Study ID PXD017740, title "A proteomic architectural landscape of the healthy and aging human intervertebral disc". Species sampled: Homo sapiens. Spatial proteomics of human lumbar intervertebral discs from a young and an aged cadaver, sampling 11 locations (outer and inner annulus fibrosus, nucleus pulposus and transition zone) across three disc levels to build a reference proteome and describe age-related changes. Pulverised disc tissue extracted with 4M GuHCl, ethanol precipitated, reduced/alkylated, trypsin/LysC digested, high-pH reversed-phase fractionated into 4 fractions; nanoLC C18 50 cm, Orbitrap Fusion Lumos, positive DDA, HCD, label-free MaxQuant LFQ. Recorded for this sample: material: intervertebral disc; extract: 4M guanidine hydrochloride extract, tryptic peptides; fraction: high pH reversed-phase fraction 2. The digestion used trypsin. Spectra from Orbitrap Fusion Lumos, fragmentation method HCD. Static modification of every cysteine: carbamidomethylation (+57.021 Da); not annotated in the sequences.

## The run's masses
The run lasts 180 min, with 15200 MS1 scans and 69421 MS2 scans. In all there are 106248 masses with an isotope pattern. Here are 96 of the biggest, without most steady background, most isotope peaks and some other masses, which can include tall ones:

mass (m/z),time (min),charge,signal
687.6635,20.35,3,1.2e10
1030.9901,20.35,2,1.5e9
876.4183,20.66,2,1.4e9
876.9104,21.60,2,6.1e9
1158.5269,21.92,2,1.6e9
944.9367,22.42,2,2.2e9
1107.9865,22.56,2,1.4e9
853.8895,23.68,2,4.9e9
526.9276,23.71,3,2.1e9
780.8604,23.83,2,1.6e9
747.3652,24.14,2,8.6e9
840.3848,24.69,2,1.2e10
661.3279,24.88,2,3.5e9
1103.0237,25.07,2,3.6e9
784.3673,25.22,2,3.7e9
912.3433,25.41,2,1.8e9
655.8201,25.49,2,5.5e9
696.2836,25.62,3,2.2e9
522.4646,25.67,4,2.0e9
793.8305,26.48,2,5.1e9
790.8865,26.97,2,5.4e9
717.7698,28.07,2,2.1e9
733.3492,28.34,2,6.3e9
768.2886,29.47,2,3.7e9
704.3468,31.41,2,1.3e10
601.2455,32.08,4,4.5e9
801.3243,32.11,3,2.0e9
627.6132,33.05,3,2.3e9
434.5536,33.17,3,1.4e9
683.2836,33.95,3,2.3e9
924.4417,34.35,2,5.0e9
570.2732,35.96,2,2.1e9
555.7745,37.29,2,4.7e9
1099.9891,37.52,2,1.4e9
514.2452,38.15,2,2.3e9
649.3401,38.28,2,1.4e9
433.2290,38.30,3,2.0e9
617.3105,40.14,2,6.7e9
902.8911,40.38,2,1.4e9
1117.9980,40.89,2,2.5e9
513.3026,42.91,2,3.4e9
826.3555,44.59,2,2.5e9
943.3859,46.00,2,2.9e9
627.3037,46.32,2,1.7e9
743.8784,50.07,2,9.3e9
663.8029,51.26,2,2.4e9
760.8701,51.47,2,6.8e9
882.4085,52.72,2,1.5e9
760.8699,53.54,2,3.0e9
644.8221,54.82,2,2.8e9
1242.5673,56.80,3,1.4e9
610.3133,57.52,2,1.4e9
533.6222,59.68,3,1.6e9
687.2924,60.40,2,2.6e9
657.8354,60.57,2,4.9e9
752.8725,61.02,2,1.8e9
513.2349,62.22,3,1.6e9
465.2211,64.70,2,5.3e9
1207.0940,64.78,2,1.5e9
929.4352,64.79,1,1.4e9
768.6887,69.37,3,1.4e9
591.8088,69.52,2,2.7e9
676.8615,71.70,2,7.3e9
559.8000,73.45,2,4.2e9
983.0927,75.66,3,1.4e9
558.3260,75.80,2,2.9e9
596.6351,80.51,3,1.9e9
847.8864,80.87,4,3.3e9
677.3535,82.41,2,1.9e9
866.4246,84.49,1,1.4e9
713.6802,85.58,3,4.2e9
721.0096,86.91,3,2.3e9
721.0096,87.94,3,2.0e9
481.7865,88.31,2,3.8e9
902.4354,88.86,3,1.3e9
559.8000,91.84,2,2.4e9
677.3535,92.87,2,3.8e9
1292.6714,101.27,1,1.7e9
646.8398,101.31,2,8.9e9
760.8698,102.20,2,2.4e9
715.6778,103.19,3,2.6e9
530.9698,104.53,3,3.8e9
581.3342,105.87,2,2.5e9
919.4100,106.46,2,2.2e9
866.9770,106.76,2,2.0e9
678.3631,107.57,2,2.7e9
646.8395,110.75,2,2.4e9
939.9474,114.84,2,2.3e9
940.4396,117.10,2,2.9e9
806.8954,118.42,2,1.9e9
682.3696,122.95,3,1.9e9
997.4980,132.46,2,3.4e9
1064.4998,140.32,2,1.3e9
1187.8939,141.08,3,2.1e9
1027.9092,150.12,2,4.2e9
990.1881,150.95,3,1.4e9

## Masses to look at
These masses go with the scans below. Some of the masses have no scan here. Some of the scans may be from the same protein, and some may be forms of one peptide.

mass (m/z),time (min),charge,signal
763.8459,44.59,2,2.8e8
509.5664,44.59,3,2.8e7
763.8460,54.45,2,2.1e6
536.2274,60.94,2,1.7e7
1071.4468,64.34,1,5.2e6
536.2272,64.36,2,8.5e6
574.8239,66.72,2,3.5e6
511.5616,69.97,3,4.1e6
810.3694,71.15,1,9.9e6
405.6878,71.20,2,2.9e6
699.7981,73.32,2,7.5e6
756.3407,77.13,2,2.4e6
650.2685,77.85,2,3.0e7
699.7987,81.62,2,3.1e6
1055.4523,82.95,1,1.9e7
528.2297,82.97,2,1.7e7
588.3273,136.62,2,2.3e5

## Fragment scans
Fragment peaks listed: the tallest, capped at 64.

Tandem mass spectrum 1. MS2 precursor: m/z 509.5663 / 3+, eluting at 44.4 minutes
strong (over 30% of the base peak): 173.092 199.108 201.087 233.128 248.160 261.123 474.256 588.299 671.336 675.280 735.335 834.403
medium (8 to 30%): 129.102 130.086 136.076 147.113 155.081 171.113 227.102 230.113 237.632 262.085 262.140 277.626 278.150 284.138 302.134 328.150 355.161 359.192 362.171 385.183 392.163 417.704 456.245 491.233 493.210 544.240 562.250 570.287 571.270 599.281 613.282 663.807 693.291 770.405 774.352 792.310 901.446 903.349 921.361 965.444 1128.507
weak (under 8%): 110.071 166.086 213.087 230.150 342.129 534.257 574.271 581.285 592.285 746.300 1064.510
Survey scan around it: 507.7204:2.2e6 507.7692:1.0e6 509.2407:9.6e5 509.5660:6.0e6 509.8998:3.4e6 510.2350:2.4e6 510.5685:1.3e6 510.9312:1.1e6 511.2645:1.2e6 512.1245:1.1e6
Call: AETPYMVM(ox)NPETK (confidence 0.99)
Peaks accounted for:
735.335 y6
474.256 y4
201.087 b2
588.299 y5
173.092 a2
834.403 y7
675.280 b6-18
233.128 internal-PY-28
248.160 y2
261.123 internal-PY
671.336 y6-64
199.108 internal-TP
965.444 y8
136.076 Imm-Y
227.102 internal-PE
613.282 y10^2
693.291 b6
770.405 y7-64
544.240 b5-18
562.250 b5
392.163 internal-PYM
302.134 b3
774.352 b7-18
147.113 y1
1128.507 y9
362.171 internal-TPY
901.446 y8-64
129.102 y1-18
663.807 y11^2
328.150 internal-ETP
262.085 internal-M(ox)N
171.113 internal-TP-28
493.210 internal-TPYM
417.704 y7^2
237.632 y4^2
571.270 y5-17
491.233 internal-PYMV
359.192 y3-18
456.245 y4-18
130.086 y1-17
570.287 y5-18
581.285 y10-64^2
534.257 a5
1064.510 y9-64
230.150 y2-18

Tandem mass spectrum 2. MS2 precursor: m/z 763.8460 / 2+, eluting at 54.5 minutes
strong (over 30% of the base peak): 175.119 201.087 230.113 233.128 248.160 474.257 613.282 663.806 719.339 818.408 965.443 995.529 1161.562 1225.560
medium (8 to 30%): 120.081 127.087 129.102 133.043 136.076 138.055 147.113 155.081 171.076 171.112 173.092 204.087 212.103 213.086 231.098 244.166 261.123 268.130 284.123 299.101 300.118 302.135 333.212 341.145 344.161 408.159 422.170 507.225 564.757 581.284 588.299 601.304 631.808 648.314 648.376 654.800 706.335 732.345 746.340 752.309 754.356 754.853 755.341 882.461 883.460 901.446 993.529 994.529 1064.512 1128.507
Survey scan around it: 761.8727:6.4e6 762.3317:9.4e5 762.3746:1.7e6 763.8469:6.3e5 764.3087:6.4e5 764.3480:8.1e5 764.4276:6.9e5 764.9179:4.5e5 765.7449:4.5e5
Same neutral mass as scan 1, in a different charge state, but 10 min later. A modification may sit on another residue here, which would move the fragments between the two sites. The peaks in common include scan 1's y1, y2, y4, y5, y8, y9, y10^2 and y11^2.
Call: AETPYM(ox)VMNPETK (confidence 0.99)
Peaks accounted for:
613.282 y10^2
201.087 b2
965.443 y8
1225.560 y10
474.257 y4
818.408 y7
663.806 y11^2
719.339 y6
1161.562 y10-64
233.128 internal-PY-28
248.160 y2
588.299 y5
408.159 internal-PYM(ox)
901.446 y8-64
136.076 Imm-Y
581.284 y10-64^2
1128.507 y9
173.092 a2
129.102 y1-18
261.123 internal-PY
147.113 y1
654.800 y11-18^2
302.135 b3
213.086 internal-ET-18
755.341 p-17^2
507.225 internal-PYM(ox)V
231.098 internal-ET
1064.512 y9-64
752.309 internal-PYM(ox)VMN
631.808 y11-64^2
212.103 internal-NP
564.757 y9^2
284.123 b3-18
341.145 internal-NPE

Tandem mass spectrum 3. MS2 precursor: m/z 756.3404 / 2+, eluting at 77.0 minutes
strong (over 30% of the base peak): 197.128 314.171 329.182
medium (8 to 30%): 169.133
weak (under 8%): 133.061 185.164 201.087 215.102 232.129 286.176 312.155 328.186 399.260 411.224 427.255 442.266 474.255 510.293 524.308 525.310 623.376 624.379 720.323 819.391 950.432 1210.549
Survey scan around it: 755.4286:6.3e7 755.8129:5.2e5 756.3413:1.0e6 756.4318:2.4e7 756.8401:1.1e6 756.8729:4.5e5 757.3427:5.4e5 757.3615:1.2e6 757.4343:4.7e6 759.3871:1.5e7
Relative to scan 1, this peptide measures about 15.01 Da lighter. The peaks in common include scan 1's b2 and y4. Shifted by that mass: scan 1's y6 to 720.323, y7 to 819.391, y8 to 950.432.
Call: AETPYMVMN(deam)PETK (confidence 0.80)
Peaks accounted for:
474.255 y4
950.432 y8
1210.549 y10
819.391 y7
201.087 b2
720.323 y6

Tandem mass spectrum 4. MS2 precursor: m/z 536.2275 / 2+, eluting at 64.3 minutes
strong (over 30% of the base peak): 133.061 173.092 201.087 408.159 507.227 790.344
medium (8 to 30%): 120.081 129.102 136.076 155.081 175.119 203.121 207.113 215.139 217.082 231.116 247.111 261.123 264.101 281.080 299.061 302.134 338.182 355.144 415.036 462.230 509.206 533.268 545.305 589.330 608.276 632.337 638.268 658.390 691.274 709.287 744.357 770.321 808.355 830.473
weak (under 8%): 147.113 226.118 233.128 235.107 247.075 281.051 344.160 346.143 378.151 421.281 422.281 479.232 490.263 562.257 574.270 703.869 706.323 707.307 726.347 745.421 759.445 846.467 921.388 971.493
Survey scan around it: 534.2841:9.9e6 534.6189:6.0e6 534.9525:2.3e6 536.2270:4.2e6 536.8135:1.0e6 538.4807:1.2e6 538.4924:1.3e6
Compared with scan 1, this peptide measures about 455.24 Da lighter. Shared peaks include scan 1's b2 and b3. Shifted by that mass: that scan's y5 to 133.061 (y1 here).
Call: AETPYM(ox)VMN (confidence 0.90); else AETP(ox)YMVMN (confidence 0.10)
Too few site-determining ions to place the modification firmly.
Peaks accounted for (first sequence):
133.061 y1
201.087 b2
408.159 internal-PYM(ox)
173.092 a2
507.227 internal-PYM(ox)V
790.344 b7-18
264.101 y2
808.355 b7
709.287 b6
136.076 Imm-Y
302.134 b3
691.274 b6-18
638.268 internal-PYM(ox)VM
509.206 internal-TPYM(ox)
261.123 internal-PY
247.111 internal-M(ox)V
231.116 internal-VM
770.321 y6
203.121 internal-VM-28
744.357 b7-64
378.151 internal-M(ox)VM
346.143 y3-17
247.075 y2-17
233.128 internal-PY-28
706.323 y6-64
921.388 b8-18

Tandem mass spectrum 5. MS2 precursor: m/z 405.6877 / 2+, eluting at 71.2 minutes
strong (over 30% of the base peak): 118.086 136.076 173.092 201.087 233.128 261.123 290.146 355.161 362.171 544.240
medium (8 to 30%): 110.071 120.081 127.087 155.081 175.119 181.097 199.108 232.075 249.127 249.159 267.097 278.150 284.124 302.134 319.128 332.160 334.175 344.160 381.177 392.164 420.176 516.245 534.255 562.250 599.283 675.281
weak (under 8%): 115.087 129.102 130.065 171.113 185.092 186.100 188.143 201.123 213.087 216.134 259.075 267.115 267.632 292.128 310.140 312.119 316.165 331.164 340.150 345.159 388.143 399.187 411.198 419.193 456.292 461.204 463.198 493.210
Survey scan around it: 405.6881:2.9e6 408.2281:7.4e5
Compared with scan 1, the neutral mass is about 716.32 Da lighter. The peaks in common include scan 1's b2, b3 and b5. Moved by the same mass: scan 1's y7 to 118.086 (y1 here), y8 to 249.127 (y2 here).
Call: AETPYMV (confidence 0.95)
Peaks accounted for:
118.086 y1
136.076 Imm-Y
201.087 b2
173.092 a2
362.171 internal-TPY
544.240 b5-18
302.134 b3
249.127 y2
392.164 internal-PYM
562.250 b5
675.281 b6-18
344.160 internal-TPY-18
381.177 b4-18
284.124 b3-18
534.255 a5
399.187 b4
493.210 internal-TPYM

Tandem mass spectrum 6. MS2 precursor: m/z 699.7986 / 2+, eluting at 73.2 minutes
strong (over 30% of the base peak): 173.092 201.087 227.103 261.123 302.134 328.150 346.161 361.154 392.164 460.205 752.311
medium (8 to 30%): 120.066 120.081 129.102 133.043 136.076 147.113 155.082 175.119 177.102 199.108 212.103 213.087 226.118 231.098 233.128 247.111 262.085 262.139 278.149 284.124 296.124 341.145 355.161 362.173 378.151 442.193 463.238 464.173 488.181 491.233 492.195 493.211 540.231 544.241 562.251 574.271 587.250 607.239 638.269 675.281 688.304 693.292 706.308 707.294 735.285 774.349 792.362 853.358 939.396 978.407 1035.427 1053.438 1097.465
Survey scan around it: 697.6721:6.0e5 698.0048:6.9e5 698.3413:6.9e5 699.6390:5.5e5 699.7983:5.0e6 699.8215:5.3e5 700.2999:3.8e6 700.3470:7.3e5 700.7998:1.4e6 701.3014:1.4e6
Against scan 1, this peptide measures about 128.09 Da lighter. Shared peaks include scan 1's b2, b3, b5 and b6. Moved by the same mass: that scan's y2 to 120.066 (y1 here), y4 to 346.161 (y3 here), y5 to 460.205 (y4 here), y6 to 607.239 (y5 here), y7 to 706.308 (y6 here).
Call: AETPYMVM(ox)NPET (confidence 0.98)
Peaks accounted for:
201.087 b2
346.161 y3
227.103 internal-PE
328.150 y3-18
302.134 b3
460.205 y4
173.092 a2
392.164 internal-PYM
752.311 internal-PYMVM(ox)N
261.123 internal-PY
361.154 internal-VM(ox)N
262.085 internal-M(ox)N
199.108 internal-TP
233.128 internal-PY-28
231.098 y2-18
638.269 internal-PYMVM(ox)
675.281 b6-18
607.239 y5
774.349 b7-18
212.103 internal-NP
693.292 b6
491.233 internal-PYMV
247.111 internal-VM(ox)
341.145 internal-NPE
706.308 y6
488.181 internal-M(ox)NPE
1097.465 y9
792.362 b7
120.066 y1
492.195 internal-MVM(ox)N
562.251 b5
442.193 y4-18
544.241 b5-18
136.076 Imm-Y
1035.427 b9-18
1053.438 b9
284.124 b3-18
362.173 internal-TPY
378.151 internal-MVM(ox)
688.304 y6-18
939.396 b8
493.211 internal-TPYM

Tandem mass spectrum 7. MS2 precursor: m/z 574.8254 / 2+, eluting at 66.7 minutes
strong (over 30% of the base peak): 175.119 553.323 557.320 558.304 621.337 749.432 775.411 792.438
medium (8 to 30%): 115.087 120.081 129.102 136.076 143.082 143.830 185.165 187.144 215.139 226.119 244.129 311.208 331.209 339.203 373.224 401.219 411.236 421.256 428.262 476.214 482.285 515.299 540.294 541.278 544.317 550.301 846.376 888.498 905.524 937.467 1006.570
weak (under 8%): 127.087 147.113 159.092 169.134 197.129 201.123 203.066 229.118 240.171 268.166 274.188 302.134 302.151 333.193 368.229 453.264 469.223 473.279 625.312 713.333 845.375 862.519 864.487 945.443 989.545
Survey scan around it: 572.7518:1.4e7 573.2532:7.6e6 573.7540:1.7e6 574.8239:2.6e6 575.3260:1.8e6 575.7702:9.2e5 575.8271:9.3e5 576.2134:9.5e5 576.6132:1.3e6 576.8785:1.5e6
Call: AATIK(carb)AEFVR (confidence 0.90)
Peaks accounted for:
621.337 y5
175.119 y1
792.438 y6
775.411 y6-17
244.129 b3
550.301 y4
226.119 b3-18
421.256 y3
339.203 b4-18
905.524 y7
120.081 Imm-F
888.498 y7-17
143.082 b2
115.087 a2
1006.570 y8
274.188 y2
453.264 y7^2
989.545 y8-17

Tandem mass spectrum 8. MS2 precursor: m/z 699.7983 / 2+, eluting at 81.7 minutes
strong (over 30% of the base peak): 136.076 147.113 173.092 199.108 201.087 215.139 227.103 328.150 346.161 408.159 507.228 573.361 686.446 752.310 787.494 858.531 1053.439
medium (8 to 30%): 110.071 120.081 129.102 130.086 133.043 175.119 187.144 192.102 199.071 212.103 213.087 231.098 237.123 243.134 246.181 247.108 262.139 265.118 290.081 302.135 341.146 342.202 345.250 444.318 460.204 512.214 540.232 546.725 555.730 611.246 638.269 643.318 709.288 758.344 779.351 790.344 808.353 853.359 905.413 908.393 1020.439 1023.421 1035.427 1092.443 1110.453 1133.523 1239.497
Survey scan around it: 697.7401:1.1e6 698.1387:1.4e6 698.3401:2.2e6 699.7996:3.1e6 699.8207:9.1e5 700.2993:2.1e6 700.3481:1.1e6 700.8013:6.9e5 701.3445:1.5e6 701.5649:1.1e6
The same precursor as scan 6, but 8 min later. A modification may sit on another residue here, which would move the fragments between the two sites. The peaks in common include scan 6's b2, b3, b9, y3 and y4.
Call: AETPYM(ox)VMNPET (confidence 0.75); else AETP(ox)YMVMNPET (confidence 0.20)
Too few site-determining ions to place the modification firmly.
Peaks accounted for (first sequence):
346.161 y3
201.087 b2
328.150 y3-18
752.310 internal-PYM(ox)VMN
408.159 internal-PYM(ox)
136.076 Imm-Y
507.228 internal-PYM(ox)V
173.092 a2
1053.439 b9
302.135 b3
231.098 y2-18
638.269 internal-PYM(ox)VM
808.353 b7
460.204 y4
790.344 b7-18
1035.427 b9-18
709.288 b6
341.146 internal-NPE

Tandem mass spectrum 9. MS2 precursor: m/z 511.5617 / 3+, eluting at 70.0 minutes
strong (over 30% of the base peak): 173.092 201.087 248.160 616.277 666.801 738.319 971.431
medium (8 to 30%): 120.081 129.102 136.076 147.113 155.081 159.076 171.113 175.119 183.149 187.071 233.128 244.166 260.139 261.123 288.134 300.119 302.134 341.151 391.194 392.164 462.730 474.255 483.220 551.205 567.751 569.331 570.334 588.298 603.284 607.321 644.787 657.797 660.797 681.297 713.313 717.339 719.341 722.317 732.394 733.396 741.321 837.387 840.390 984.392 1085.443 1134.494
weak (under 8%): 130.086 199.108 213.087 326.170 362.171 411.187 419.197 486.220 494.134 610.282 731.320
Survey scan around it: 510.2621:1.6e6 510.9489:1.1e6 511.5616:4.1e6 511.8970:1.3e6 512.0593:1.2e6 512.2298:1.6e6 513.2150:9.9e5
Against scan 2, the neutral mass is about 5.99 Da heavier. Shared peaks include scan 2's b2, b3, y1 and y2. Moved by the same mass, divided by the ion's charge: scan 2's y8 to 971.431, y9^2 to 567.751, y10^2 to 616.277, y11^2 to 666.801.
Call: AETPYMVMNPETK and a sodium ion in place of a proton (+21.982 Da), position not fixed by the fragments (confidence 0.90)
Peaks accounted for:
616.277 y10^2
173.092 a2
666.801 y11^2
201.087 b2
971.431 y8
248.160 y2
840.390 y7
1134.494 b10
233.128 internal-PY-28
261.123 internal-PY
741.321 y6
136.076 Imm-Y
567.751 y9^2
147.113 y1
129.102 y1-18
722.317 y12-18^2
302.134 b3
171.113 internal-TP-28
657.797 y11-18^2
392.164 internal-PYM
411.187 y10^3
362.171 internal-TPY
130.086 y1-17
486.220 y8^2
731.320 y12^2
199.108 internal-TP
610.282 y5

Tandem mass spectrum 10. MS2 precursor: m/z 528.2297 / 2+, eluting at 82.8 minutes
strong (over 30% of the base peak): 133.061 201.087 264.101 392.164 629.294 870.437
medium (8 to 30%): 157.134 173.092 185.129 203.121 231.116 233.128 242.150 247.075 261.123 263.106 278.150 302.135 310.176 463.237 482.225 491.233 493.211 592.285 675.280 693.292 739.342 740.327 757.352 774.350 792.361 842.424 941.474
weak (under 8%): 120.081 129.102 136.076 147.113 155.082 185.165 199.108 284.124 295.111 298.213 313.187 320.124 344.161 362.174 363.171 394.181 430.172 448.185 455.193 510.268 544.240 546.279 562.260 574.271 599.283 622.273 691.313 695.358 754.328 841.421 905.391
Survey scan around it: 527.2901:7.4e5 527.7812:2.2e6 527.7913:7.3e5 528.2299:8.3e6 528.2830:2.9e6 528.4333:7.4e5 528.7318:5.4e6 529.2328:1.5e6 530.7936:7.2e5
Against scan 4, this peptide measures about 16.00 Da lighter. Shared peaks include scan 4's b2, b3, y1 and y2. Shifted by that mass: that scan's b6 to 693.292, b7 to 792.361, y6 to 754.328.
Call: AETPYMVMN (confidence 0.98)
Peaks accounted for:
133.061 y1
264.101 y2
392.164 internal-PYM
201.087 b2
491.233 internal-PYMV
774.350 b7-18
173.092 a2
675.280 b6-18
247.075 y2-17
693.292 b6
302.135 b3
792.361 b7
493.211 internal-TPYM
363.171 y3
622.273 internal-PYMVM
362.174 internal-TPY
136.076 Imm-Y
544.240 b5-18
754.328 y6
905.391 b8-18
344.161 internal-TPY-18
284.124 b3-18
394.181 internal-YMV

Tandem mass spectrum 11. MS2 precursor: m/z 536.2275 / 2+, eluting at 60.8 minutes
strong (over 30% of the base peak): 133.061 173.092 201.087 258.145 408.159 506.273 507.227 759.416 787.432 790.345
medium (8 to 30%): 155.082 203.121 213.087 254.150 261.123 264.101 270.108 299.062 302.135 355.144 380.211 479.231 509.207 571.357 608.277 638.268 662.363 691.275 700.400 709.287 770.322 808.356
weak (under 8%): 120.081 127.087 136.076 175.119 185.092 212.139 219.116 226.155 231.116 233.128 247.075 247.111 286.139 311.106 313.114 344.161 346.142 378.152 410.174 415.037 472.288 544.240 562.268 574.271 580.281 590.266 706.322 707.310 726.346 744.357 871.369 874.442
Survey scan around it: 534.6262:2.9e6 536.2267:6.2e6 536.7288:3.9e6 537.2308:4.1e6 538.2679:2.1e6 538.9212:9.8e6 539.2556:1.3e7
Same precursor as scan 4, but 3 min earlier. Recurring here: that scan's b2, b3, b6, b7, y1, y2 and y6.
Call: AETPYM(ox)VMN (confidence 0.90); else AETP(ox)YMVMN (confidence 0.10)
Too few site-determining ions to place the modification firmly.
Peaks accounted for (first sequence):
133.061 y1
408.159 internal-PYM(ox)
201.087 b2
507.227 internal-PYM(ox)V
173.092 a2
790.345 b7-18
264.101 y2
808.356 b7
709.287 b6
691.275 b6-18
302.135 b3
509.207 internal-TPYM(ox)
638.268 internal-PYM(ox)VM
770.322 y6
744.357 b7-64
378.152 internal-M(ox)VM
346.142 y3-17
247.075 y2-17
136.076 Imm-Y
706.322 y6-64
410.174 internal-YM(ox)V
871.369 y7
544.240 b5-18

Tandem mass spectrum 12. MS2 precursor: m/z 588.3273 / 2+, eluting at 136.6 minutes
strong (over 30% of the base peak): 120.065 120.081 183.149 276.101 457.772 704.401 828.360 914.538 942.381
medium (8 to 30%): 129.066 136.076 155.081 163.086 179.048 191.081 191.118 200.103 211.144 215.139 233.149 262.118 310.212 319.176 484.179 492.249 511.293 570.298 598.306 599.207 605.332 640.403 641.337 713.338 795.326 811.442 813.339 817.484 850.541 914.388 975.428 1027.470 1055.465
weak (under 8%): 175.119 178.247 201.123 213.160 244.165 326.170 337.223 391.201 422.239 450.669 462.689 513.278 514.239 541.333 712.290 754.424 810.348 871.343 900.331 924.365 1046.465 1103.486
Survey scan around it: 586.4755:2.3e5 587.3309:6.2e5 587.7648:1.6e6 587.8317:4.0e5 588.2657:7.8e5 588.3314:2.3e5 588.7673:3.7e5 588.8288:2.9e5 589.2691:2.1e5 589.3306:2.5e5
Call: (carb)-FAPIVLTM(ox)PK (confidence 0.85)
Peaks accounted for:
704.401 y6
457.772 y8^2
120.081 Imm-F
914.538 y8
605.332 y5
191.081 b1
163.086 a1
817.484 y7
310.212 internal-PIV
850.541 y8-64
640.403 y6-64
492.249 y4
262.118 b2
244.165 y2
541.333 y5-64
391.201 y3

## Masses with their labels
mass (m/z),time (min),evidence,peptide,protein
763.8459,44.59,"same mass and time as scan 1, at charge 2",AETPYMVM(ox)NPETK,CILP
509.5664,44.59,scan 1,AETPYMVM(ox)NPETK,CILP
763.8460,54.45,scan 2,AETPYM(ox)VMNPETK,CILP
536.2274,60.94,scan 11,AETPYM(ox)VMN (site uncertain),CILP
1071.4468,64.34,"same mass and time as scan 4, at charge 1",AETPYM(ox)VMN (site uncertain),CILP
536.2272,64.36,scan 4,AETPYM(ox)VMN (site uncertain),CILP
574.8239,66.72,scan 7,AATIK(carb)AEFVR,CILP
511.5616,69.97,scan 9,"AETPYMVMNPETK, carrying a sodium ion in place of a proton (+21.982 Da) at an undetermined site",CILP
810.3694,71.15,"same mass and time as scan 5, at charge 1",AETPYMV,CILP
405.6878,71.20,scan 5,AETPYMV,CILP
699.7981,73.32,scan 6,AETPYMVM(ox)NPET,CILP
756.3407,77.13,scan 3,AETPYMVMN(deam)PETK (uncertain),"CILP, if the peptide is right"
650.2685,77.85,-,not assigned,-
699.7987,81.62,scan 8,AETPYM(ox)VMNPET (site uncertain),CILP
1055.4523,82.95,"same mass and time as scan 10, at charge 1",AETPYMVMN,CILP
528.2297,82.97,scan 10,AETPYMVMN,CILP
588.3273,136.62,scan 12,(carb)-FAPIVLTM(ox)PK,CILP

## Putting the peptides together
- Scans 1, 2, 4, 5, 6, 7, 8, 9, 10, 11 and 12: 6 peptides of Cartilage intermediate layer protein 1 (CILP, O75339). These scans cover residues 282-291 and 296-318 of its 1184 residues. Scan 3 may belong here too.